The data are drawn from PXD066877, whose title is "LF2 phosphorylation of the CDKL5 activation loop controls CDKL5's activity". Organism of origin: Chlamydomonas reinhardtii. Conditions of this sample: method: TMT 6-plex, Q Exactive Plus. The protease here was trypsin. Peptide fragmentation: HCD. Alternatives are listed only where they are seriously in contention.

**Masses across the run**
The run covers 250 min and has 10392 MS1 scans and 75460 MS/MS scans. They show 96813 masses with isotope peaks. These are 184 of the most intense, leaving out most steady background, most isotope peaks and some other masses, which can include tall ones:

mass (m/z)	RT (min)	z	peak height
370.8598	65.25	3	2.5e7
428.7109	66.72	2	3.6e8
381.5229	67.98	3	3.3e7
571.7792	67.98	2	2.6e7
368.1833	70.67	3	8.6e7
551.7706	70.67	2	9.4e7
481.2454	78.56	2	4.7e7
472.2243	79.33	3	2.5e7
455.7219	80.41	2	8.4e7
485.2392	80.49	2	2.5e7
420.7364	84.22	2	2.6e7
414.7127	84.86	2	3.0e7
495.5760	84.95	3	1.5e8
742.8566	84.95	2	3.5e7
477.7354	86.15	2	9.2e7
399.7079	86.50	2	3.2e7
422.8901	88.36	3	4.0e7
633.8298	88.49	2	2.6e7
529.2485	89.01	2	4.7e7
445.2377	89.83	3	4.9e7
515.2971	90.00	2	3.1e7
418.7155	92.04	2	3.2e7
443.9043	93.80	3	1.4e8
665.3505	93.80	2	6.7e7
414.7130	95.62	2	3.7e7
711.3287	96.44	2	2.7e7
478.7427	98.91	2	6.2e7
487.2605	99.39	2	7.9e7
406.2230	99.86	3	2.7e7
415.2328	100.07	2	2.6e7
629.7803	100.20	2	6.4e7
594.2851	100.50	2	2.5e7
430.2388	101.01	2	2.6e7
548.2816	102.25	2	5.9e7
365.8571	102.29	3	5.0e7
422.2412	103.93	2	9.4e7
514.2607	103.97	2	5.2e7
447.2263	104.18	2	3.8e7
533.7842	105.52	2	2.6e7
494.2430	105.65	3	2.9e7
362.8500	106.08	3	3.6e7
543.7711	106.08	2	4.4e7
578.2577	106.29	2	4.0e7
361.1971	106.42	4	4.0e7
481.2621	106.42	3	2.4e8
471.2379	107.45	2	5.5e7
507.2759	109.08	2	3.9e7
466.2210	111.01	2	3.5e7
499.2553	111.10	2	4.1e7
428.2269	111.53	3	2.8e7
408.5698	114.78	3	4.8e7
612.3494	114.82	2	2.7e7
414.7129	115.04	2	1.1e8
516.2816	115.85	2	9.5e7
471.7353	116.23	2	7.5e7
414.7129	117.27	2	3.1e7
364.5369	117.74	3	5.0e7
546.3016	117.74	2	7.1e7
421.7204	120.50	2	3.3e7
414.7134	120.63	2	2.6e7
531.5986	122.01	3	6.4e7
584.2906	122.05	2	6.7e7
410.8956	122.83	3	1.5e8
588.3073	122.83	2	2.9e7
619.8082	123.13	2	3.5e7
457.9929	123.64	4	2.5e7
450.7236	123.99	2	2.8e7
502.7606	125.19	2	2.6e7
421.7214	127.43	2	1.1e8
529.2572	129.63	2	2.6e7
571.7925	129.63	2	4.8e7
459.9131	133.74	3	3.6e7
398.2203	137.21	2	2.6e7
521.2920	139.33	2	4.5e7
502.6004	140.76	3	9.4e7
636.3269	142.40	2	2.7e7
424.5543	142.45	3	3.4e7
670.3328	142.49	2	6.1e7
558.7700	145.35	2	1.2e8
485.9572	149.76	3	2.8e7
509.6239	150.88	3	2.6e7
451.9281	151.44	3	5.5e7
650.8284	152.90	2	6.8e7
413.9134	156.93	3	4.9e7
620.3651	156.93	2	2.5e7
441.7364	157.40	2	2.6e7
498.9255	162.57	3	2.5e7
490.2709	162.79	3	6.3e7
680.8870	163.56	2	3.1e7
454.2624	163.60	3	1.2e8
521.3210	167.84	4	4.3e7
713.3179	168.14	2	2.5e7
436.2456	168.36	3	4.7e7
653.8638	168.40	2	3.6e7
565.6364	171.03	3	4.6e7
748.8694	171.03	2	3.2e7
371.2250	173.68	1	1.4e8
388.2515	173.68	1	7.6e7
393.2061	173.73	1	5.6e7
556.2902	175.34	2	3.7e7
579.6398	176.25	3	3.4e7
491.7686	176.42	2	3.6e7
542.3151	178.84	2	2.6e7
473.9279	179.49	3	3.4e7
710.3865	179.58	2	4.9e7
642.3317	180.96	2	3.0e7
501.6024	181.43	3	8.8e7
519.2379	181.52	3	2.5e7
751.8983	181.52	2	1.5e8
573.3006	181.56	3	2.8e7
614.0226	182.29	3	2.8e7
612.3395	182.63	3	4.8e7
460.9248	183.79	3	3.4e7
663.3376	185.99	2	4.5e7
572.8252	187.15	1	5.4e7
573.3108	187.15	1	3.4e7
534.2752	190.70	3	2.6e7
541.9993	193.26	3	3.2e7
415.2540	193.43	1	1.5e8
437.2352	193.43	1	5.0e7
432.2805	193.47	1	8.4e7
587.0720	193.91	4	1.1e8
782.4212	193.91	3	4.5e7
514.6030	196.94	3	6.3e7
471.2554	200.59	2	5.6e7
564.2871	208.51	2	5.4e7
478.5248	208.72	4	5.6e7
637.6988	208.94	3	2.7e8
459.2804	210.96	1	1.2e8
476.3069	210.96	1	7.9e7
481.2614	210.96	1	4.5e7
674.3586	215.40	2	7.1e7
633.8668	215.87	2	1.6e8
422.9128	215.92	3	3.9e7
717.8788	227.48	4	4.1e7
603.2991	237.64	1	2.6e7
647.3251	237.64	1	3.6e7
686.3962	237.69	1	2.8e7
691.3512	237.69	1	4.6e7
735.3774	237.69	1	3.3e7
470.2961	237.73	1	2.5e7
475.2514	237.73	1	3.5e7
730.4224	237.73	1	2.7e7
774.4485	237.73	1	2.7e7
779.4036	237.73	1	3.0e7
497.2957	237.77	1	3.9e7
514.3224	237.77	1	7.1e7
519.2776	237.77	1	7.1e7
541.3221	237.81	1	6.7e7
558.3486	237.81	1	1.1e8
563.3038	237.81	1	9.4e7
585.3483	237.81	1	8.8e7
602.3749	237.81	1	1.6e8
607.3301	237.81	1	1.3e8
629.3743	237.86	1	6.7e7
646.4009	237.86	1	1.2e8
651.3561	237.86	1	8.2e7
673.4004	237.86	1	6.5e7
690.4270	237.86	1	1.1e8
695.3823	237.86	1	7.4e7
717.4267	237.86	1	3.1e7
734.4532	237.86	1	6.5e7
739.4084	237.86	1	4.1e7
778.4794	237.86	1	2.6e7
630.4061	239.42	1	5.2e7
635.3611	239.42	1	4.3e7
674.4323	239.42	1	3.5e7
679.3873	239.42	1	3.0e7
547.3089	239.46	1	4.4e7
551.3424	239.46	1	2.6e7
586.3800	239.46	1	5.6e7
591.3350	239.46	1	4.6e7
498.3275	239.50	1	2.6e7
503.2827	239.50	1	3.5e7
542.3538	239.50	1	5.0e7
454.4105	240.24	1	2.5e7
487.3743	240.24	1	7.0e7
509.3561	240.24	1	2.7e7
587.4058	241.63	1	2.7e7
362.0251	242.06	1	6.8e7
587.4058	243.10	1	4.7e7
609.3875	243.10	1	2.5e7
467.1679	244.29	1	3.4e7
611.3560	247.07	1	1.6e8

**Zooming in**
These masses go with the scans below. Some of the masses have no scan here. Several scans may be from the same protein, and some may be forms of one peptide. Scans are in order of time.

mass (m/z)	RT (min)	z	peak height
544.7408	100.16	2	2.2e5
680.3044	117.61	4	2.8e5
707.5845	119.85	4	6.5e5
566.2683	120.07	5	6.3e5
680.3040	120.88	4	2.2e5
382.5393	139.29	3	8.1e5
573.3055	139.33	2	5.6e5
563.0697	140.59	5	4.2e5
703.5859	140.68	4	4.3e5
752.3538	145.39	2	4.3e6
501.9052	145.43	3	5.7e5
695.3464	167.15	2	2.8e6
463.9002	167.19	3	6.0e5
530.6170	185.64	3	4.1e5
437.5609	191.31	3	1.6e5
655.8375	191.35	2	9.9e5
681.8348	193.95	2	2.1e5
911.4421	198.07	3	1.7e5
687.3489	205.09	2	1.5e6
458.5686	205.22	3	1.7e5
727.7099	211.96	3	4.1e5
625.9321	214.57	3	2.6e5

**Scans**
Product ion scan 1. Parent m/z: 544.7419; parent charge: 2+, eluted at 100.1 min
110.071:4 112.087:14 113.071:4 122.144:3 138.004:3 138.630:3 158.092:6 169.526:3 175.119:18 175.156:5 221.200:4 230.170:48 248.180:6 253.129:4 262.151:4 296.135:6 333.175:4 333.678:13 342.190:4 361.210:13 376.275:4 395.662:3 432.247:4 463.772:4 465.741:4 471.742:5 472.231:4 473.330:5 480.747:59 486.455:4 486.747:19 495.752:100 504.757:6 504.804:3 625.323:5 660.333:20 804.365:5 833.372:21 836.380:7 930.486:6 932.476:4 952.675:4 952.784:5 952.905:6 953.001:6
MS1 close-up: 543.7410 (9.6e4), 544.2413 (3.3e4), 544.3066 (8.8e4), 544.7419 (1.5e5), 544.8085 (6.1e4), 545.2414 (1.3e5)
Explained peaks: 112.087 = imm R-NH3 | 158.092 = y1-NH3 | 175.119 = y1 | 230.170 = intact tag | 262.151 = y2 | 361.210 = b1 | 432.247 = b2 | 495.752 = parent-H3PO4++ | 660.333 = b6
Match: (tmt)-MAGGGGS(ph)SR
Posterior probability: 0.50
Alternatives: (tmt)-MAGGGGSS(ph)R - 0.15
Too few site-determining ions to place the modification firmly.
Source protein: RING-type domain-containing protein (CHLRE_11g467675v5, A0A2K3D7N2), if the peptide is right

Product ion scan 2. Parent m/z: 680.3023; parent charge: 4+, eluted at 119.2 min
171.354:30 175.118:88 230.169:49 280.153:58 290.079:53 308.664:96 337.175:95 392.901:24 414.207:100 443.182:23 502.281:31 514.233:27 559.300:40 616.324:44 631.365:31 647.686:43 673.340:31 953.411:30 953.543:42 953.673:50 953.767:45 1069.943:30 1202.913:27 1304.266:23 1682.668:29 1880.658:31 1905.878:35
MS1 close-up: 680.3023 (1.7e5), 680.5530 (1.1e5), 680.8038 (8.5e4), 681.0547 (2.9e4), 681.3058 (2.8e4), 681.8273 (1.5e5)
Explained peaks: 175.118 = y1 | 280.153 = y6++ | 308.664 = y7++ | 337.175 = y8++ | 502.281 = y5 | 559.300 = y6 | 616.324 = y7 | 673.340 = y8
Match: (tmt)-HVERS(ph)AS(ph)FAAGAAN(deam)GGGGGGGGGAAQR picked at isotope +1
Posterior probability: 0.45
Source protein: Cilia- and flagella-associated protein 43 (CHLRE_08g374700v5, A0A2K3DHL8), if the peptide is right

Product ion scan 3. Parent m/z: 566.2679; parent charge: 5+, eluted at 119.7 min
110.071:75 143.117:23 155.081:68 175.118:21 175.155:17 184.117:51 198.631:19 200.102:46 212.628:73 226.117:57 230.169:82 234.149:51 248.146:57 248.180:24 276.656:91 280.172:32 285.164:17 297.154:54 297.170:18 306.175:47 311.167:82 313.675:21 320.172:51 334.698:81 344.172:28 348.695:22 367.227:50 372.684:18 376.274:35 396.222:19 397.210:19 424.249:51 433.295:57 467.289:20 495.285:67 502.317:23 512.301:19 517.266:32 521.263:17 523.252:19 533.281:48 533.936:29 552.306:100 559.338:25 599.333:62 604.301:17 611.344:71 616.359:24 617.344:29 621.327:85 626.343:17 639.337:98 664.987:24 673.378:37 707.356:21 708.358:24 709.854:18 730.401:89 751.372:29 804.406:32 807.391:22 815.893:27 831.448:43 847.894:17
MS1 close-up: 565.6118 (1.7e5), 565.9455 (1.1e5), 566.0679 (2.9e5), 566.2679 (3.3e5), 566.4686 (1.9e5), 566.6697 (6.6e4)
Explained peaks: 110.071 = imm H | 155.081 = internal PG | 184.117 = b1++ | 200.102 = internal GAA | 212.628 = b2++ | 226.117 = internal PGA | 230.169 = intact tag | 248.146 = b3++ | 276.656 = b4++ | 280.172 = y4-H3PO4++ | 297.154 = internal PGAA | 311.167 = b5-H2O++ | 320.172 = b5++ | 367.227 = b1 | 376.274 = y1 | 396.222 = internal PGAAV | 397.210 = b7++ | 424.249 = b2 | 433.295 = y2 | 467.289 = a3 | 495.285 = b3 | 502.317 = y3-H3PO4 | 552.306 = b4 | 559.338 = y4-H3PO4 | 611.344 = a5 | 616.359 = y5-H3PO4 | 621.327 = b5-H2O | 639.337 = b5 | 673.378 = y6-H3PO4 | 709.854 = y13-H3PO4++ | 730.401 = y7-H3PO4 | 831.448 = y8-H3PO4 | 847.894 = y15-H3PO4++
Match: (tmt)-HGAGSPGAAVEM(ox)GHQQHTGGGGS(ph)GK(tmt) picked at isotope +1
Posterior probability: 0.90
Source protein: ABC transporter domain-containing protein (CHLRE_14g618400v5, A0A2K3CXR7)

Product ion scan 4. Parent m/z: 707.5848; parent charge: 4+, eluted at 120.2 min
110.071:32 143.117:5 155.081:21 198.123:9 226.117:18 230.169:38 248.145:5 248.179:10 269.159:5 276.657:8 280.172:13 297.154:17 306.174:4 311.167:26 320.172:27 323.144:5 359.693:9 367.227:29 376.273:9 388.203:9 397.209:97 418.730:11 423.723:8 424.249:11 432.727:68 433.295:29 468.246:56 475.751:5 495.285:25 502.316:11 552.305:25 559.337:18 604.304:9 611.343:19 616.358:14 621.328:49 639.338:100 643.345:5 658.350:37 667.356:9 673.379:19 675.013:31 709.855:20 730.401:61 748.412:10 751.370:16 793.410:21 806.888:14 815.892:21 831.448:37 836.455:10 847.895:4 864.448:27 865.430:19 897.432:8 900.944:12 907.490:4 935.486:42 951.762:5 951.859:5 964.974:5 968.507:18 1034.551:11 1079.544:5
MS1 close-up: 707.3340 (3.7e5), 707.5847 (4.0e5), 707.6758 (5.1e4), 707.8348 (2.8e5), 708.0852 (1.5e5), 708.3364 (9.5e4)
Explained peaks: 110.071 = imm H | 155.081 = internal PG | 226.117 = internal PGA | 230.169 = intact tag | 248.145 = b3++ | 276.657 = b4++ | 280.172 = y4-H3PO4++ | 297.154 = internal PGAA | 311.167 = b5-H2O++ | 320.172 = b5++ | 323.144 = internal GHQ | 359.693 = b6-H2O++ | 367.227 = b1 | 376.273 = y1 | 388.203 = b7-H2O++ | 397.209 = b7++ | 423.723 = b8-H2O++ | 424.249 = b2 | 432.727 = b8++ | 433.295 = y2 | 468.246 = b9++ | 495.285 = b3 | 502.316 = y3-H3PO4 | 552.305 = b4 | 559.337 = y4-H3PO4 | 611.343 = a5 | 616.358 = y5-H3PO4 | 621.328 = b5-H2O | 639.338 = b5 | 673.379 = y6-H3PO4 | 709.855 = y13-H3PO4++ | 730.401 = y7-H3PO4 | 793.410 = b7 | 831.448 = y8-H3PO4 | 836.455 = a8 | 847.895 = y15-H3PO4++ | 864.448 = b8 | 897.432 = y16-H3PO4++ | 907.490 = a9 | 935.486 = b9 | 968.507 = y9-H3PO4 | 1034.551 = b10
Match: (tmt)-HGAGSPGAAVEM(ox)GHQQHTGGGGS(ph)GK(tmt) picked at isotope +1
Posterior probability: 0.99
Source protein: ABC transporter domain-containing protein (CHLRE_14g618400v5, A0A2K3CXR7)

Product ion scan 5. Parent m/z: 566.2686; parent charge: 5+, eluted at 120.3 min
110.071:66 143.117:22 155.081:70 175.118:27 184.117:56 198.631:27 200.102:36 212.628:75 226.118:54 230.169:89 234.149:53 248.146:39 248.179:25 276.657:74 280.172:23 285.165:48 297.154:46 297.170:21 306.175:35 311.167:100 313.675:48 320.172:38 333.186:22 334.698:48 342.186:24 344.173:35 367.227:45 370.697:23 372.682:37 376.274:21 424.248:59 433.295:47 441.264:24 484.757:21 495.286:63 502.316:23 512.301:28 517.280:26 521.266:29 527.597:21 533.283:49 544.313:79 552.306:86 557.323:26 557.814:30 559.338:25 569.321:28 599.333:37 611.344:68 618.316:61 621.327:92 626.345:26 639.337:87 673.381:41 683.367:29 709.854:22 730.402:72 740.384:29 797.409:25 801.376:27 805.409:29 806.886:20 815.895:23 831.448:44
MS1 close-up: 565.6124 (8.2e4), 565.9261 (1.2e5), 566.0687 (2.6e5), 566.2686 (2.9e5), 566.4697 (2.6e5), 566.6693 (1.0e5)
Explained peaks: 110.071 = imm H | 155.081 = internal PG | 184.117 = b1++ | 200.102 = internal GAA | 212.628 = b2++ | 226.118 = internal PGA | 230.169 = intact tag | 248.146 = b3++ | 276.657 = b4++ | 280.172 = y4-H3PO4++ | 297.154 = internal PGAA | 311.167 = b5-H2O++ | 320.172 = b5++ | 367.227 = b1 | 376.274 = y1 | 424.248 = b2 | 433.295 = y2 | 484.757 = y9-H3PO4++ | 495.286 = b3 | 502.316 = y3-H3PO4 | 552.306 = b4 | 559.338 = y4-H3PO4 | 611.344 = a5 | 621.327 = b5-H2O | 639.337 = b5 | 673.381 = y6-H3PO4 | 709.854 = y13-H3PO4++ | 730.402 = y7-H3PO4 | 831.448 = y8-H3PO4
Match: (tmt)-HGAGSPGAAVEM(ox)GHQQHTGGGGS(ph)GK(tmt) picked at isotope +1
Posterior probability: 0.95
Source protein: ABC transporter domain-containing protein (CHLRE_14g618400v5, A0A2K3CXR7)

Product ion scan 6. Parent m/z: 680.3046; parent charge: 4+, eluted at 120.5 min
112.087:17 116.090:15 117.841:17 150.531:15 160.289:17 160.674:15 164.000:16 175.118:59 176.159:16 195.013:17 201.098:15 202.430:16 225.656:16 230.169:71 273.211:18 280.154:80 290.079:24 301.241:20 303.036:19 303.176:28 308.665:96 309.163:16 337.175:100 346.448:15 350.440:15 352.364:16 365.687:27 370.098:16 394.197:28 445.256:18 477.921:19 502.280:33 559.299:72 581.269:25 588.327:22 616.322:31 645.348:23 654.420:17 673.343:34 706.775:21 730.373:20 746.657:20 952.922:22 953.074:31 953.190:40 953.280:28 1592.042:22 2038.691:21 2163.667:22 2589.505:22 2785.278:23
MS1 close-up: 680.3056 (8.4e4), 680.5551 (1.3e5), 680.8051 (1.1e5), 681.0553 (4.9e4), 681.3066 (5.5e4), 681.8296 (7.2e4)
Explained peaks: 112.087 = imm R-NH3 | 175.118 = y1 | 280.154 = y6++ | 303.176 = y2 | 308.665 = y7++ | 337.175 = y8++ | 365.687 = y9++ | 394.197 = y10++ | 445.256 = y4 | 502.280 = y5 | 559.299 = y6 | 616.322 = y7 | 673.343 = y8 | 730.373 = y9
Match: (tmt)-HVERS(ph)AS(ph)FAAGAANGGGGGGGGGAAQR picked at isotope +2
Posterior probability: 0.70
Alternatives: (tmt)-HVERS(ph)AS(ph)FAAGAAN(deam)GGGGGGGGGAAQR picked at isotope +1 - 0.20
Deamidation and a 13C precursor both add about 1 Da.
Source protein: Cilia- and flagella-associated protein 43 (CHLRE_08g374700v5, A0A2K3DHL8)

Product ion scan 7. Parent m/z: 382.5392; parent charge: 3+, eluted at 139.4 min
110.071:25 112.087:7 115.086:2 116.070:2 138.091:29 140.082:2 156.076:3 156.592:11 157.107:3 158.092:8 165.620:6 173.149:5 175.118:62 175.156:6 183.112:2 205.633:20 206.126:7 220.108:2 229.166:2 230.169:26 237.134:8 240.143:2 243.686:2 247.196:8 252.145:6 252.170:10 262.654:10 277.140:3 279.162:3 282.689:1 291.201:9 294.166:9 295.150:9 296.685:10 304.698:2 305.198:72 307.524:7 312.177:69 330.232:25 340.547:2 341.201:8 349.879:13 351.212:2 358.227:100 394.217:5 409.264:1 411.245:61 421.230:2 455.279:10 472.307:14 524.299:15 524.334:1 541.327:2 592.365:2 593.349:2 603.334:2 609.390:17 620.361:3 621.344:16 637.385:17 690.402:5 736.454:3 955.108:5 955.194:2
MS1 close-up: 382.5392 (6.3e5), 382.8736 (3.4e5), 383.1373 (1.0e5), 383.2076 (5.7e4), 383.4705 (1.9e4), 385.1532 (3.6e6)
Explained peaks: 110.071 = imm H | 112.087 = imm R-NH3 | 156.592 = y2++ | 157.107 = y1-H2O | 158.092 = y1-NH3 | 175.118 = y1 | 206.126 = y3++ | 230.169 = intact tag | 237.134 = internal VH | 294.166 = y2-H2O | 295.150 = y2-NH3 | 312.177 = y2 | 330.232 = a1 | 349.879 = parent-H3PO4+++ | 358.227 = b1 | 394.217 = y3-NH3 | 411.245 = y3 | 455.279 = b2 | 524.299 = b3-H3PO4 | 524.334 = y4 | 593.349 = y5-H3PO4 | 637.385 = b4-H3PO4 | 690.402 = y6-H3PO4 | 736.454 = b5-H3PO4
Match: (tmt)-QPS(ph)IVHR
Posterior probability: 0.95
Source protein: Cilia- and flagella-associated protein 43 (CHLRE_08g374700v5, A0A2K3DHL8)

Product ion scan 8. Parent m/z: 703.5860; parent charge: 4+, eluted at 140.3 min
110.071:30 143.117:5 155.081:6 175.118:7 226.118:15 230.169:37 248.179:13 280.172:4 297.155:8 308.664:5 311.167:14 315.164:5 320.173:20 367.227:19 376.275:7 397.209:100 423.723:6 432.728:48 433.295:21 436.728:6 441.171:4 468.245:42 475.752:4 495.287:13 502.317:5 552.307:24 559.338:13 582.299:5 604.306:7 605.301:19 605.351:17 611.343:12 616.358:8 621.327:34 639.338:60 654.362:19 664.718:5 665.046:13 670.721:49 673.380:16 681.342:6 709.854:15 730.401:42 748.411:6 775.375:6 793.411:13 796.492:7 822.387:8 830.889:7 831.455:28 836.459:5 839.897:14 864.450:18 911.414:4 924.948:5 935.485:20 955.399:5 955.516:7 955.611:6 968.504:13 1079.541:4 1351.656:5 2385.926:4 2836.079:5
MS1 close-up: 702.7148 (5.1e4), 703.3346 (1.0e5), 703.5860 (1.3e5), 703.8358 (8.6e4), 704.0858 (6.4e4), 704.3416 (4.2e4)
Explained peaks: 110.071 = imm H | 155.081 = internal PG | 226.118 = internal PGA | 230.169 = intact tag | 280.172 = y4-H3PO4++ | 297.155 = internal PGAA | 311.167 = b5-H2O++ | 320.173 = b5++ | 367.227 = b1 | 376.275 = y1 | 397.209 = b7++ | 423.723 = b8-H2O++ | 432.728 = b8++ | 433.295 = y2 | 468.245 = b9++ | 495.287 = b3 | 502.317 = y3-H3PO4 | 552.307 = b4 | 559.338 = y4-H3PO4 | 582.299 = b11++ | 611.343 = a5 | 616.358 = y5-H3PO4 | 621.327 = b5-H2O | 639.338 = b5 | 673.380 = y6-H3PO4 | 681.342 = y12-H3PO4++ | 709.854 = y13-H3PO4++ | 730.401 = y7-H3PO4 | 775.375 = y14-H3PO4++ | 793.411 = b7 | 831.455 = y8-H3PO4 | 836.459 = a8 | 839.897 = y15-H3PO4++ | 864.450 = b8 | 911.414 = y8-H2O | 924.948 = y17-H3PO4++ | 935.485 = b9 | 968.504 = y9-H3PO4 | 1351.656 = b13
Match: (tmt)-HGAGSPGAAVEMGHQQHTGGGGS(ph)GK(tmt) picked at isotope +1
Posterior probability: 0.99
Source protein: ABC transporter domain-containing protein (CHLRE_14g618400v5, A0A2K3CXR7)

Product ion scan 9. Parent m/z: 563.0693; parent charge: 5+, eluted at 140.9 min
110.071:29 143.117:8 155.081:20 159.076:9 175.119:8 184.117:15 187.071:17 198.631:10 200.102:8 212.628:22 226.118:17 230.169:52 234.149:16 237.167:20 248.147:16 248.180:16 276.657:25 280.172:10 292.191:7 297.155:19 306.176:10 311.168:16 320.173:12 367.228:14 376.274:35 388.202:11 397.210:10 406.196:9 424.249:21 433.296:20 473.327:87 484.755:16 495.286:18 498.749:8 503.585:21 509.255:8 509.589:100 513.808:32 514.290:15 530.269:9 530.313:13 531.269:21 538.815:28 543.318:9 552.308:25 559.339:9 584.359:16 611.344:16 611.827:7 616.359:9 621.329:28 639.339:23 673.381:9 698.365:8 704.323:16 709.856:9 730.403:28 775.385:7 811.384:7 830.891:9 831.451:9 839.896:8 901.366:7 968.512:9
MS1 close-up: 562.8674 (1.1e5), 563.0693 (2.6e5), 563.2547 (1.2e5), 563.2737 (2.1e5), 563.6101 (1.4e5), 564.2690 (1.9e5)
Explained peaks: 110.071 = imm H | 155.081 = internal PG | 159.076 = internal TG | 184.117 = b1++ | 200.102 = internal GAA | 212.628 = b2++ | 226.118 = internal PGA | 230.169 = intact tag | 248.147 = b3++ | 276.657 = b4++ | 280.172 = y4-H3PO4++ | 297.155 = internal PGAA | 311.168 = b5-H2O++ | 320.173 = b5++ | 367.228 = b1 | 376.274 = y1 | 388.202 = b7-H2O++ | 397.210 = b7++ | 424.249 = b2 | 433.296 = y2 | 484.755 = y9-H3PO4++ | 495.286 = b3 | 552.308 = b4 | 559.339 = y4-H3PO4 | 611.344 = a5 | 616.359 = y5-H3PO4 | 621.329 = b5-H2O | 639.339 = b5 | 673.381 = y6-H3PO4 | 709.856 = y13-H3PO4++ | 730.403 = y7-H3PO4 | 831.451 = y8-H3PO4 | 839.896 = y15-H3PO4++ | 968.512 = y9-H3PO4
Match: (tmt)-HGAGSPGAAVEMGHQQHTGGGGS(ph)GK(tmt) picked at isotope +1
Posterior probability: 0.99
Source protein: ABC transporter domain-containing protein (CHLRE_14g618400v5, A0A2K3CXR7)

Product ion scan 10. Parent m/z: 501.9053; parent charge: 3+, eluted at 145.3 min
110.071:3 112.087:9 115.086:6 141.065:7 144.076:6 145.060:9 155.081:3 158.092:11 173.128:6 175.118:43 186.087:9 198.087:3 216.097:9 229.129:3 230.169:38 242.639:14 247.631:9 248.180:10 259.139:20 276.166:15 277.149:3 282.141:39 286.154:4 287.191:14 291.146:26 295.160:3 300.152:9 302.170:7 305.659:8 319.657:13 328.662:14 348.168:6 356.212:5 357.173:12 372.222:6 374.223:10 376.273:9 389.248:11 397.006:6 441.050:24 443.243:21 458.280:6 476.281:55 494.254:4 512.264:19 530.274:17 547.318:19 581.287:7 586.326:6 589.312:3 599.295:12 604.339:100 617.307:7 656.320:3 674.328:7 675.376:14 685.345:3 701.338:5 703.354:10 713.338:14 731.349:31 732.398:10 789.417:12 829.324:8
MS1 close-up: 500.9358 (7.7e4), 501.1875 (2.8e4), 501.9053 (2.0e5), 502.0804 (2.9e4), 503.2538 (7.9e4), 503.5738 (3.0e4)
Explained peaks: 112.087 = imm R-NH3 | 145.060 = internal SG | 158.092 = y1-NH3 | 175.118 = y1 | 186.087 = internal GGA | 198.087 = internal GAS-H2O | 216.097 = internal GAS | 230.169 = intact tag | 259.139 = y2-NH3 | 276.166 = y2 | 287.191 = b1 | 302.170 = internal SLT | 356.212 = b2-H2O | 372.222 = y3-NH3 | 374.223 = b2 | 389.248 = y3 | 443.243 = b3-H3PO4 | 476.281 = y4 | 530.274 = b4-H3PO4 | 547.318 = y5 | 586.326 = y6-H2O | 604.339 = y6 | 617.307 = b5-H3PO4 | 674.328 = b6-H3PO4 | 675.376 = y7 | 731.349 = b7-H3PO4 | 732.398 = y8 | 789.417 = y9 | 829.324 = b7
Match: (tmt)-GSS(ph)SSGGAGASLTR
Posterior probability: 0.60
Alternatives: (tmt)-GSSS(ph)SGGAGASLTR - 0.20; (tmt)-GSSSS(ph)GGAGASLTR - 0.15
Too few site-determining ions to place the modification firmly.
Source protein: Cilia- and flagella-associated protein 43 (CHLRE_08g374700v5, A0A2K3DHL8)

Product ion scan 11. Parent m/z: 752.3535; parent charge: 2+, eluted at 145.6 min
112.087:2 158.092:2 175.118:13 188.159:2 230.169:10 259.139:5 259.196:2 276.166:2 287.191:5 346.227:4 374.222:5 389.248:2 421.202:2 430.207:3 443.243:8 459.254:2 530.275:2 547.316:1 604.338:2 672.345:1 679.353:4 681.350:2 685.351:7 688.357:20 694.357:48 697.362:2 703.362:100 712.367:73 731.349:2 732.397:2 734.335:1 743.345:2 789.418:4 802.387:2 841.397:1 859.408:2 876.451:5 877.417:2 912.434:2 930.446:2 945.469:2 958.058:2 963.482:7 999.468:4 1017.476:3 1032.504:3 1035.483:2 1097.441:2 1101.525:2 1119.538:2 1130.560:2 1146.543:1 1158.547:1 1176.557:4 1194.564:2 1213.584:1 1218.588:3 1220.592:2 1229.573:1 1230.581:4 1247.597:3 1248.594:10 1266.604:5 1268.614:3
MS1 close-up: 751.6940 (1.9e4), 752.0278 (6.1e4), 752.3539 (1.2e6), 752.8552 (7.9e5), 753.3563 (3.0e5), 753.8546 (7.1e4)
Explained peaks: 112.087 = imm R-NH3 | 158.092 = y1-NH3 | 175.118 = y1 | 230.169 = intact tag | 259.139 = y2-NH3 | 259.196 = a1 | 276.166 = y2 | 287.191 = b1 | 346.227 = a2 | 374.222 = b2 | 389.248 = y3 | 443.243 = b3-H3PO4 | 459.254 = y4-NH3 | 530.275 = b4-H3PO4 | 547.316 = y5 | 604.338 = y6 | 703.362 = parent-H3PO4++ | 731.349 = b7-H3PO4 | 732.397 = y8 | 743.345 = parent-H2O++ | 789.418 = y9 | 802.387 = b8-H3PO4 | 859.408 = b9-H3PO4 | 876.451 = y10 | 930.446 = b10-H3PO4 | 945.469 = y11-H2O | 963.482 = y11 | 1017.476 = b11-H3PO4 | 1032.504 = y12-H3PO4 | 1097.441 = b11-H2O | 1119.538 = y13-H3PO4 | 1130.560 = b12-H3PO4
Match: (tmt)-GSS(ph)SSGGAGASLTR
Posterior probability: 0.95
Source protein: Cilia- and flagella-associated protein 43 (CHLRE_08g374700v5, A0A2K3DHL8)

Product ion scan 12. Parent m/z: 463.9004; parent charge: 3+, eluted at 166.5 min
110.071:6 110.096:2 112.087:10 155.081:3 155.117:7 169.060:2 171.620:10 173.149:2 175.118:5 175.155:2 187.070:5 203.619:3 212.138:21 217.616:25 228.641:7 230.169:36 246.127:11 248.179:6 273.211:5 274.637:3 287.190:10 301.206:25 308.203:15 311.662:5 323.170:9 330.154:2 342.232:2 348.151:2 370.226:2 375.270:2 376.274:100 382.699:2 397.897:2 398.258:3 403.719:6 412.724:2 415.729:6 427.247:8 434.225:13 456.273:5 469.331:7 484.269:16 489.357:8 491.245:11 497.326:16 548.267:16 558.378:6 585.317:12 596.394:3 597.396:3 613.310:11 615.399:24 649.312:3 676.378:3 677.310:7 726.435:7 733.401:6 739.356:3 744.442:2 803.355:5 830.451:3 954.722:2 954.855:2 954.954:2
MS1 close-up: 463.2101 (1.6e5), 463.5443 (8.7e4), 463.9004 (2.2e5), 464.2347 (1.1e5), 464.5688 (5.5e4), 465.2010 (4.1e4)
Explained peaks: 230.169 = intact tag | 287.190 = b1 | 308.203 = y4-H3PO4++ | 370.226 = b2-CH4SO | 376.274 = y1 | 427.247 = b3-CH4SO | 434.225 = b2 | 484.269 = b4-CH4SO | 489.357 = y2 | 491.245 = b3 | 548.267 = b4 | 558.378 = y3-H3PO4 | 613.310 = b5-CH4SO | 615.399 = y4-H3PO4 | 649.312 = a5 | 677.310 = b5 | 744.442 = y5-H3PO4 | 803.355 = b7-H3PO4
Match: (tmt)-GM(ox)GGEGS(ph)LK(tmt)
Posterior probability: 0.99
Source protein: ABC transporter domain-containing protein (CHLRE_14g618400v5, A0A2K3CXR7)

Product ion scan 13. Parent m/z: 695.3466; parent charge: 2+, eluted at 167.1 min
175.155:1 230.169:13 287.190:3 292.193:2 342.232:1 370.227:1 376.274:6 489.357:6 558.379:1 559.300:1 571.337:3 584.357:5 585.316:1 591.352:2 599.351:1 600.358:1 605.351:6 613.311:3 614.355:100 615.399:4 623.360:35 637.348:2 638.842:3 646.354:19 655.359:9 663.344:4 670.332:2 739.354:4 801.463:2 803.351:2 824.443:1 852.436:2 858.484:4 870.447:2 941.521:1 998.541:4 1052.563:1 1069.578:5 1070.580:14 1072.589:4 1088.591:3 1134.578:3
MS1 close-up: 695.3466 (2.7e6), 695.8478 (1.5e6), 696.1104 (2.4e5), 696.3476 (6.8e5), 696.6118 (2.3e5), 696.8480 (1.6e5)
The same neutral mass as scan 12, at another charge. The peaks in common include scan 12's b1, y1 and y2.
Explained peaks: 230.169 = intact tag | 287.190 = b1 | 370.227 = b2-CH4SO | 376.274 = y1 | 489.357 = y2 | 558.379 = y3-H3PO4 | 613.311 = b5-CH4SO | 615.399 = y4-H3PO4 | 646.354 = parent-H3PO4++ | 663.344 = parent-CH4SO++ | 670.332 = b6-CH4SO | 801.463 = y6-H3PO4 | 803.351 = b7-H3PO4 | 858.484 = y7-H3PO4
Match: (tmt)-GM(ox)GGEGS(ph)LK(tmt)
Posterior probability: 0.99
Source protein: ABC transporter domain-containing protein (CHLRE_14g618400v5, A0A2K3CXR7)

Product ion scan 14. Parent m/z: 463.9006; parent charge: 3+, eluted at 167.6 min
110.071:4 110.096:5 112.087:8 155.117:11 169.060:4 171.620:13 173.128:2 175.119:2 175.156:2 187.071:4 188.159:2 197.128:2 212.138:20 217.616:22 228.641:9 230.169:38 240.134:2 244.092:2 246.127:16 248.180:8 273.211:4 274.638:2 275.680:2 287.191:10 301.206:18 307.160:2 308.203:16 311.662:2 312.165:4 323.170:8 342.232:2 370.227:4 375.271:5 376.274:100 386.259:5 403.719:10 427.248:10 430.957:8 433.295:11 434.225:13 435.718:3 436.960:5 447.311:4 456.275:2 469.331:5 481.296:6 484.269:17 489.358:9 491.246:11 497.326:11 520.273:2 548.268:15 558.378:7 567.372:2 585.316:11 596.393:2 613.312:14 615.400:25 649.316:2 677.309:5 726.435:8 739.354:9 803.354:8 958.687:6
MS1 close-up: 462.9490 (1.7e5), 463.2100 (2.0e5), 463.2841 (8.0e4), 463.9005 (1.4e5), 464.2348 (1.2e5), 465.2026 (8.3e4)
The same precursor as scan 12. The peaks in common include scan 12's b1, b2, b3, b4, b5, y1 and y2.
Explained peaks: 230.169 = intact tag | 244.092 = internal GGE | 287.191 = b1 | 308.203 = y4-H3PO4++ | 370.227 = b2-CH4SO | 376.274 = y1 | 427.248 = b3-CH4SO | 434.225 = b2 | 484.269 = b4-CH4SO | 489.358 = y2 | 491.246 = b3 | 520.273 = a4 | 548.268 = b4 | 558.378 = y3-H3PO4 | 613.312 = b5-CH4SO | 615.400 = y4-H3PO4 | 649.316 = a5 | 677.309 = b5 | 803.354 = b7-H3PO4
Match: (tmt)-GM(ox)GGEGS(ph)LK(tmt)
Posterior probability: 0.99
Source protein: ABC transporter domain-containing protein (CHLRE_14g618400v5, A0A2K3CXR7)

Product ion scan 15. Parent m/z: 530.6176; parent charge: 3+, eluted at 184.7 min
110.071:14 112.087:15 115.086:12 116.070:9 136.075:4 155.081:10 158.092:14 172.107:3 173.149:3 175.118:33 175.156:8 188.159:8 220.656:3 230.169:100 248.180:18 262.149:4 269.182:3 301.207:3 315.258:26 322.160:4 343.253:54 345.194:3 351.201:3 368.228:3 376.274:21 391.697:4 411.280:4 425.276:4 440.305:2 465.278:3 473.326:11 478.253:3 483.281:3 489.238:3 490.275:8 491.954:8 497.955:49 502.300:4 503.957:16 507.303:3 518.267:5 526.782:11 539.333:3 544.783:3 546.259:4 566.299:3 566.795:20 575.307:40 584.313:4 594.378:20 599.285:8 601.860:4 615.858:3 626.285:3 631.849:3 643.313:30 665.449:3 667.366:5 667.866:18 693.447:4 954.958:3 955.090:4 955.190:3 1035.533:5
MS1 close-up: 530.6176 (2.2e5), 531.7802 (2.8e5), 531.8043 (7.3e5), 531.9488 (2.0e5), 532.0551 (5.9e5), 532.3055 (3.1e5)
Explained peaks: 112.087 = imm R-NH3 | 155.081 = internal PG | 158.092 = y1-NH3 | 175.118 = y1 | 230.169 = intact tag | 262.149 = y2 | 315.258 = a1 | 322.160 = y7-H3PO4++ | 343.253 = b1 | 351.201 = internal PPGV | 425.276 = b6++ | 440.305 = b2 | 478.253 = y10-H3PO4++ | 489.238 = y5-H3PO4 | 497.955 = parent-H3PO4+++ | 507.303 = internal PPGVR | 526.782 = y11-H3PO4++ | 546.259 = y6-H3PO4 | 575.307 = y12-H3PO4++ | 594.378 = b4 | 615.858 = b11-H3PO4++ | 643.313 = y7-H3PO4 | 665.449 = a5 | 693.447 = b5
Match: (tmt)-LPPGVRPGTGS(ph)SR
Posterior probability: 0.70
Alternatives: (tmt)-LPPGVRPGT(ph)GSSR - 0.30
Too few site-determining ions to place the modification firmly.
Source protein: Cilia- and flagella-associated protein 43 (CHLRE_08g374700v5, A0A2K3DHL8)

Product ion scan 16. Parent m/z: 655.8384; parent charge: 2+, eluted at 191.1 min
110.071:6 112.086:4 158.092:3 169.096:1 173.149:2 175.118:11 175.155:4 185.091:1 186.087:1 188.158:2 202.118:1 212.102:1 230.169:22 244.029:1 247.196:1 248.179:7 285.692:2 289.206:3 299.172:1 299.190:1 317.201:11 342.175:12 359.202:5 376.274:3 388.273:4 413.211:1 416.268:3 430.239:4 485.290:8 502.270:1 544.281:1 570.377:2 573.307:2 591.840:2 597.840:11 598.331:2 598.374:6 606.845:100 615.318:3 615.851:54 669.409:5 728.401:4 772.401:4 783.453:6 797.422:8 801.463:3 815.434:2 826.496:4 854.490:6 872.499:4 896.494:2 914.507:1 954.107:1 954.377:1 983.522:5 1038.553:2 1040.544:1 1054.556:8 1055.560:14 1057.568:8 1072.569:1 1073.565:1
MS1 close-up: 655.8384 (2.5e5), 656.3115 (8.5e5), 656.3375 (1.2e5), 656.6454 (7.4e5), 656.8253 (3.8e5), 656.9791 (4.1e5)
Explained peaks: 112.086 = imm R-NH3 | 158.092 = y1-NH3 | 169.096 = internal AP | 175.118 = y1 | 185.091 = internal PS | 186.087 = internal AN | 230.169 = intact tag | 289.206 = a1 | 299.172 = internal LAN | 317.201 = b1 | 342.175 = y3-NH3 | 359.202 = y3 | 388.273 = a2 | 413.211 = y4-NH3 | 416.268 = b2 | 430.239 = y4 | 485.290 = b3-H3PO4 | 544.281 = y5 | 598.374 = b4-H3PO4 | 606.845 = parent-H3PO4++ | 615.318 = y6 | 669.409 = b5-H3PO4 | 728.401 = y7 | 783.453 = b6-H3PO4 | 797.422 = y8-H3PO4 | 854.490 = b7-H3PO4 | 896.494 = y9-H3PO4
Match: (tmt)-SVS(ph)LANAPSR
Posterior probability: 0.95
Source protein: Cilia- and flagella-associated protein 43 (CHLRE_08g374700v5, A0A2K3DHL8)

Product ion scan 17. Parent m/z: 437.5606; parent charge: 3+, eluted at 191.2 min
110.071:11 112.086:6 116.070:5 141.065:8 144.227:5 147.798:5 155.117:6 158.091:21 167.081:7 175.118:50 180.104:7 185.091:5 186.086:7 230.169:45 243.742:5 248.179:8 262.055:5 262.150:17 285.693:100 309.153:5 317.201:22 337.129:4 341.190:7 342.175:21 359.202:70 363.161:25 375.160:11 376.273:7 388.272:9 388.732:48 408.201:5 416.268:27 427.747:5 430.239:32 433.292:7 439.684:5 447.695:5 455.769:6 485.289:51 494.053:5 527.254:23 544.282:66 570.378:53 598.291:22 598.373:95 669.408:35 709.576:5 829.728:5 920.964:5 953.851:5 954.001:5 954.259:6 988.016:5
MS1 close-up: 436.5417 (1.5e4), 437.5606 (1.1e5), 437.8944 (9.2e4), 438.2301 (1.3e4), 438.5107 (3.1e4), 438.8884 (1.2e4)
Same neutral mass as scan 16, in a different charge state and at about the same time. Shared peaks include that scan's b1, b2, y1, y3, y4 and y5.
Explained peaks: 112.086 = imm R-NH3 | 158.091 = y1-NH3 | 167.081 = internal PS-H2O | 175.118 = y1 | 180.104 = y3++ | 185.091 = internal PS | 186.086 = internal AN | 230.169 = intact tag | 262.150 = y2 | 317.201 = b1 | 341.190 = y3-H2O | 342.175 = y3-NH3 | 359.202 = y3 | 388.272 = a2 | 416.268 = b2 | 430.239 = y4 | 485.289 = b3-H3PO4 | 527.254 = y5-NH3 | 544.282 = y5 | 598.291 = y6-NH3 | 598.373 = b4-H3PO4 | 669.408 = b5-H3PO4
Match: (tmt)-SVS(ph)LANAPSR
Posterior probability: 0.99
Source protein: Cilia- and flagella-associated protein 43 (CHLRE_08g374700v5, A0A2K3DHL8)

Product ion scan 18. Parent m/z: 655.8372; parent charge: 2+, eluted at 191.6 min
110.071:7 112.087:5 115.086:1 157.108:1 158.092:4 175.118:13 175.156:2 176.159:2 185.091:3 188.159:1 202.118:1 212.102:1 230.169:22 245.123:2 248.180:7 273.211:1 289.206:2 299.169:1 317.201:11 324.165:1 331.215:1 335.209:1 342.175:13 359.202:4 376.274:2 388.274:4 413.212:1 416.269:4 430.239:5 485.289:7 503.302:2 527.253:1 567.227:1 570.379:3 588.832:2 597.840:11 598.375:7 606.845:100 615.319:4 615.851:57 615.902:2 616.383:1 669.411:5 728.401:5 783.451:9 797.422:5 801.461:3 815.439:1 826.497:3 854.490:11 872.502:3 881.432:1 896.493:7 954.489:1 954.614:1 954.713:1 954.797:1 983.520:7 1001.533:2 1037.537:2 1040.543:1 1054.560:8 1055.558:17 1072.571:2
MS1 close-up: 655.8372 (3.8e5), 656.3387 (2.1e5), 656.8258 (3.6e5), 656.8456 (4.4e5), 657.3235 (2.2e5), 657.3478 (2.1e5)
Same neutral mass as scan 17, in a different charge state and at about the same time. Recurring here: that scan's b1, b2, y1, y3 and y4.
Explained peaks: 112.087 = imm R-NH3 | 157.108 = y1-H2O | 158.092 = y1-NH3 | 175.118 = y1 | 185.091 = internal PS | 230.169 = intact tag | 245.123 = y2-NH3 | 289.206 = a1 | 299.169 = internal LAN | 317.201 = b1 | 342.175 = y3-NH3 | 359.202 = y3 | 388.274 = a2 | 413.212 = y4-NH3 | 416.269 = b2 | 430.239 = y4 | 485.289 = b3-H3PO4 | 527.253 = y5-NH3 | 598.375 = b4-H3PO4 | 606.845 = parent-H3PO4++ | 615.319 = y6 | 669.411 = b5-H3PO4 | 728.401 = y7 | 783.451 = b6-H3PO4 | 797.422 = y8-H3PO4 | 854.490 = b7-H3PO4 | 881.432 = b6 | 896.493 = y9-H3PO4
Match: (tmt)-SVS(ph)LANAPSR
Posterior probability: 0.99
Source protein: Cilia- and flagella-associated protein 43 (CHLRE_08g374700v5, A0A2K3DHL8)

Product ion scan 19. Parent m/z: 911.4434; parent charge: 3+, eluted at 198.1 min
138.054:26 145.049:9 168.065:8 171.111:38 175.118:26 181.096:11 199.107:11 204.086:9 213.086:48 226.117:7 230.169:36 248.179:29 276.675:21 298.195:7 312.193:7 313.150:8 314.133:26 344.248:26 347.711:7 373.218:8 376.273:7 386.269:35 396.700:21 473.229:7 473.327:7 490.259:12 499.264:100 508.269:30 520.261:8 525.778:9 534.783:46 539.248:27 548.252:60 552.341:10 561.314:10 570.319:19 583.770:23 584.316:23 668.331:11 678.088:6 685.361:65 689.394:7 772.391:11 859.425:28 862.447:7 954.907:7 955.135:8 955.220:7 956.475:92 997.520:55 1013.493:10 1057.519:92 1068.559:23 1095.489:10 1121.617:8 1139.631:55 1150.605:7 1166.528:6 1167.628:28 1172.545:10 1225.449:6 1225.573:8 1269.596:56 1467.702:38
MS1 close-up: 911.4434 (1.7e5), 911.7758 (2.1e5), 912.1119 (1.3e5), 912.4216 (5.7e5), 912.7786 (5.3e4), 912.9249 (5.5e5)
Explained peaks: 171.111 = internal AV | 175.118 = y1 | 181.096 = internal PT-H2O | 199.107 = internal PT | 213.086 = internal PD | 226.117 = internal PGA | 230.169 = intact tag | 276.675 = b3-H3PO4++ | 312.193 = b4-H3PO4++ | 313.150 = internal SPGA | 314.133 = internal TPD | 347.711 = b5-H3PO4++ | 373.218 = y3 | 386.269 = b1 | 396.700 = b5++ | 499.264 = b8-H3PO4++ | 520.261 = y11-H2O++ | 534.783 = b9-H3PO4++ | 539.248 = b8-H2O++ | 548.252 = b8++ | 552.341 = b3-H3PO4 | 583.770 = b9++ | 584.316 = b10-H3PO4++ | 668.331 = y7-NH3 | 685.361 = y7 | 772.391 = y8 | 859.425 = y9 | 956.475 = y10 | 997.520 = b8-H3PO4 | 1057.519 = y11 | 1068.559 = b9-H3PO4 | 1095.489 = b8 | 1166.528 = b9 | 1167.628 = b10-H3PO4 | 1172.545 = y12 | 1269.596 = y13 | 1467.702 = y15
Match: (tmt)-RPS(ph)AASTDAVPTPDTPSSPGASPTR
Posterior probability: 0.99
Source protein: RING-type domain-containing protein (CHLRE_11g467675v5, A0A2K3D7N2)

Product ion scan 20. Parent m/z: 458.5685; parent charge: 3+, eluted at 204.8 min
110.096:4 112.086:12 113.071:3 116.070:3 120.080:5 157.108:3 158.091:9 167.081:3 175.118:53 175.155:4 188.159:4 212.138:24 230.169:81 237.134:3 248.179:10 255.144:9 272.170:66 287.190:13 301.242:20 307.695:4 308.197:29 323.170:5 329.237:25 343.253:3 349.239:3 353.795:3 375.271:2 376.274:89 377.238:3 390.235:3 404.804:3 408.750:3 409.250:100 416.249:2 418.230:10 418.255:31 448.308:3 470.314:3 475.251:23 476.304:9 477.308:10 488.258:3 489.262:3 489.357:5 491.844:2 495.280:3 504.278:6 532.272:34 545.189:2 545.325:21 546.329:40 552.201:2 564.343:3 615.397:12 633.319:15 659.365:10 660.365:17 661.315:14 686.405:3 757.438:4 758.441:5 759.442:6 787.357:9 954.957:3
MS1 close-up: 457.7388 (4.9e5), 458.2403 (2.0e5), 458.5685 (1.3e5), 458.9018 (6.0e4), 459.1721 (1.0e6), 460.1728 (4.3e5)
Relative to scan 13, the neutral mass is about 15.99 Da lighter. Recurring here: that scan's b1, y1 and y2.
Explained peaks: 230.169 = intact tag | 287.190 = b1 | 376.274 = y1 | 390.235 = a2 | 418.230 = b2 | 475.251 = b3 | 489.357 = y2 | 504.278 = a4 | 532.272 = b4 | 615.397 = y4-H3PO4 | 633.319 = a5 | 661.315 = b5 | 787.357 = b7-H3PO4
Match: (tmt)-GMGGEGS(ph)LK(tmt)
Posterior probability: 0.99
Source protein: ABC transporter domain-containing protein (CHLRE_14g618400v5, A0A2K3CXR7)

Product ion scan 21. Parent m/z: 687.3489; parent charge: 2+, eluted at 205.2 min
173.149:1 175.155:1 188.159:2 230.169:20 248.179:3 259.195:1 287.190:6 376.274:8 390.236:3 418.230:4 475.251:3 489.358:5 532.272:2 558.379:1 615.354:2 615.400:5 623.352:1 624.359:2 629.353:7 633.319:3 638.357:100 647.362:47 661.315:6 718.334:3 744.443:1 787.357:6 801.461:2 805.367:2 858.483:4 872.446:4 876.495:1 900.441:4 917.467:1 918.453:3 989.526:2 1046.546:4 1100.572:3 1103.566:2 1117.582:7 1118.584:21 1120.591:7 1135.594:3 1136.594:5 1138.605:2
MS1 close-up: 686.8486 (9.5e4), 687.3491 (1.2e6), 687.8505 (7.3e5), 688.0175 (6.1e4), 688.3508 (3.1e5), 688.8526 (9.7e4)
The same neutral mass as scan 20, at another charge and at about the same time. Shared peaks include that scan's b1, b2, b3, b4, b5, y1 and y2.
Explained peaks: 230.169 = intact tag | 259.195 = a1 | 287.190 = b1 | 376.274 = y1 | 390.236 = a2 | 418.230 = b2 | 475.251 = b3 | 489.358 = y2 | 532.272 = b4 | 558.379 = y3-H3PO4 | 615.400 = y4-H3PO4 | 633.319 = a5 | 638.357 = parent-H3PO4++ | 661.315 = b5 | 718.334 = b6 | 744.443 = y5-H3PO4 | 787.357 = b7-H3PO4 | 801.461 = y6-H3PO4 | 858.483 = y7-H3PO4 | 900.441 = b8-H3PO4 | 989.526 = y8-H3PO4
Match: (tmt)-GMGGEGS(ph)LK(tmt)
Posterior probability: 0.99
Source protein: ABC transporter domain-containing protein (CHLRE_14g618400v5, A0A2K3CXR7)

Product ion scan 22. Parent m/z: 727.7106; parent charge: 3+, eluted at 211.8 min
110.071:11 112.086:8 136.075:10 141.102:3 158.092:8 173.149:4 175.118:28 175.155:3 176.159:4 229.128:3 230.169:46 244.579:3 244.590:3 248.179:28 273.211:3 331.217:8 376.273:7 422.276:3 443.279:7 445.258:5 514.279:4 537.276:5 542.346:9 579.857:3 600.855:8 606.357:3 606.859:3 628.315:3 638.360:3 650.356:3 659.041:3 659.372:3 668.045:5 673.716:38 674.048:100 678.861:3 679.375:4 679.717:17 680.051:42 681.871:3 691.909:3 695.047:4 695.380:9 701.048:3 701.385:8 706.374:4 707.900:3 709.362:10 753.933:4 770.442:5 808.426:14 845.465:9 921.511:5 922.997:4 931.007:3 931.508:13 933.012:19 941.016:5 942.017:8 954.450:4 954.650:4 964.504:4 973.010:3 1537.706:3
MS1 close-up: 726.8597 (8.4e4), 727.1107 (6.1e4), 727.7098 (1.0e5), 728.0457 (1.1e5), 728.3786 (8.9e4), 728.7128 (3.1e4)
Explained peaks: 112.086 = imm R-NH3 | 136.075 = imm Y | 158.092 = y1-NH3 | 175.118 = y1 | 229.128 = y2-NH3 | 230.169 = intact tag | 331.217 = b1 | 445.258 = b2 | 514.279 = b3-H3PO4 | 537.276 = y5 | 638.360 = b8-H3PO4++ | 695.047 = parent-H3PO4+++ | 695.380 = parent-H3PO4+++ isotope | 706.374 = parent-CH4SO+++ | 709.362 = y7 | 808.426 = y8 | 921.511 = y9
Match: (tmt)-TNS(ph)K(tmt)SGM(ox)LVATGYAAR
Posterior probability: 0.70
Alternatives: (tmt)-TNSK(tmt)S(ph)GM(ox)LVATGYAAR - 0.30
Too few site-determining ions to place the modification firmly.
Source protein: Cilia- and flagella-associated protein 43 (CHLRE_08g374700v5, A0A2K3DHL8)

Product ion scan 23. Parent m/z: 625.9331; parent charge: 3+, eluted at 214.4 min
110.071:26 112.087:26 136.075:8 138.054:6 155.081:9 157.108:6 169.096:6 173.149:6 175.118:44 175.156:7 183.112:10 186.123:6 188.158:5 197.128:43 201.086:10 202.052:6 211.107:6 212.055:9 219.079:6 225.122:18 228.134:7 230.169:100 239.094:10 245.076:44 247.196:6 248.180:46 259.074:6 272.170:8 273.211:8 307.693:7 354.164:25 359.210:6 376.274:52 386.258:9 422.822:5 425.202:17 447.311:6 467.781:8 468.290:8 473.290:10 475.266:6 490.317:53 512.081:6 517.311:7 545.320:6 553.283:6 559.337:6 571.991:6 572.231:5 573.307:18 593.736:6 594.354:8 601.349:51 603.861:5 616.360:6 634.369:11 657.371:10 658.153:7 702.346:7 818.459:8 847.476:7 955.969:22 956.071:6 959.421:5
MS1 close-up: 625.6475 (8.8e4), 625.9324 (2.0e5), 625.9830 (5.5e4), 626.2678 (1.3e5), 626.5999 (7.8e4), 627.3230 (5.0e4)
Explained peaks: none made
Match: none found

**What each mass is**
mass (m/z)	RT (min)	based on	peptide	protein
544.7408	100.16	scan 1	(tmt)-MAGGGGS(ph)SR (uncertain)	RING-type domain-containing protein (A0A2K3D7N2), if the peptide is right
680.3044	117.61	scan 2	(tmt)-HVERS(ph)AS(ph)FAAGAAN(deam)GGGGGGGGGAAQR picked at isotope +1 (only a guess)	Cilia- and flagella-associated protein 43 (A0A2K3DHL8), if the peptide is right
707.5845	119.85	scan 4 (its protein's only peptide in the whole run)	(tmt)-HGAGSPGAAVEM(ox)GHQQHTGGGGS(ph)GK(tmt) picked at isotope +1	ABC transporter domain-containing protein (A0A2K3CXR7) (rests on one peptide)
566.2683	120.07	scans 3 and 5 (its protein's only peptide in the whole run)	(tmt)-HGAGSPGAAVEM(ox)GHQQHTGGGGS(ph)GK(tmt) picked at isotope +1	ABC transporter domain-containing protein (A0A2K3CXR7) (rests on one peptide)
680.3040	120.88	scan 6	(tmt)-HVERS(ph)AS(ph)FAAGAANGGGGGGGGGAAQR picked at isotope +2 (uncertain)	Cilia- and flagella-associated protein 43 (A0A2K3DHL8)
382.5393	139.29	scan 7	(tmt)-QPS(ph)IVHR	Cilia- and flagella-associated protein 43 (A0A2K3DHL8)
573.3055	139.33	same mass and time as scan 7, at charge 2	(tmt)-QPS(ph)IVHR	Cilia- and flagella-associated protein 43 (A0A2K3DHL8)
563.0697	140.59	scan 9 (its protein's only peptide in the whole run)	(tmt)-HGAGSPGAAVEMGHQQHTGGGGS(ph)GK(tmt) picked at isotope +1	ABC transporter domain-containing protein (A0A2K3CXR7) (rests on one peptide)
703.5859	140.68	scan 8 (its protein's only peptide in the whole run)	(tmt)-HGAGSPGAAVEMGHQQHTGGGGS(ph)GK(tmt) picked at isotope +1	ABC transporter domain-containing protein (A0A2K3CXR7) (rests on one peptide)
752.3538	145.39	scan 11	(tmt)-GSS(ph)SSGGAGASLTR	Cilia- and flagella-associated protein 43 (A0A2K3DHL8)
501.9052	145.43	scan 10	(tmt)-GSS(ph)SSGGAGASLTR (site uncertain)	Cilia- and flagella-associated protein 43 (A0A2K3DHL8)
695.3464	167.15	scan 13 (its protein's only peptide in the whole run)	(tmt)-GM(ox)GGEGS(ph)LK(tmt)	ABC transporter domain-containing protein (A0A2K3CXR7) (rests on one peptide)
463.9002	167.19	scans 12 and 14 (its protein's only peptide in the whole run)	(tmt)-GM(ox)GGEGS(ph)LK(tmt)	ABC transporter domain-containing protein (A0A2K3CXR7) (rests on one peptide)
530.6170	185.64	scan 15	(tmt)-LPPGVRPGTGS(ph)SR (site uncertain)	Cilia- and flagella-associated protein 43 (A0A2K3DHL8)
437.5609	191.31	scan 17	(tmt)-SVS(ph)LANAPSR	Cilia- and flagella-associated protein 43 (A0A2K3DHL8)
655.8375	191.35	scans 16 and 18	(tmt)-SVS(ph)LANAPSR	Cilia- and flagella-associated protein 43 (A0A2K3DHL8)
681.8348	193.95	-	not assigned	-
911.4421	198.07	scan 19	(tmt)-RPS(ph)AASTDAVPTPDTPSSPGASPTR	RING-type domain-containing protein (A0A2K3D7N2)
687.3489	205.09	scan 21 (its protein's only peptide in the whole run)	(tmt)-GMGGEGS(ph)LK(tmt)	ABC transporter domain-containing protein (A0A2K3CXR7) (rests on one peptide)
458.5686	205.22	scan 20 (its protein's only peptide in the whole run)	(tmt)-GMGGEGS(ph)LK(tmt)	ABC transporter domain-containing protein (A0A2K3CXR7) (rests on one peptide)
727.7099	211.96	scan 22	(tmt)-TNS(ph)K(tmt)SGM(ox)LVATGYAAR (site uncertain)	Cilia- and flagella-associated protein 43 (A0A2K3DHL8)
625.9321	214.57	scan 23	not assigned	-

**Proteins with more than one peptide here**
- Scans 3, 4, 5, 8, 9, 12, 13, 14, 20 and 21: 2 peptides of ABC transporter domain-containing protein (CHLRE_14g618400v5, A0A2K3CXR7). These scans cover residues 651-684 of its 1034 residues.
- Scans 6, 7, 10, 11, 15, 16, 17, 18 and 22: 6 peptides of Cilia- and flagella-associated protein 43 (CHLRE_08g374700v5, A0A2K3DHL8). These scans cover residues 523-538, 1893-1909, 2013-2039, 2574-2587 and 2616-2628 of its 2630 residues. Scan 2 may belong here too.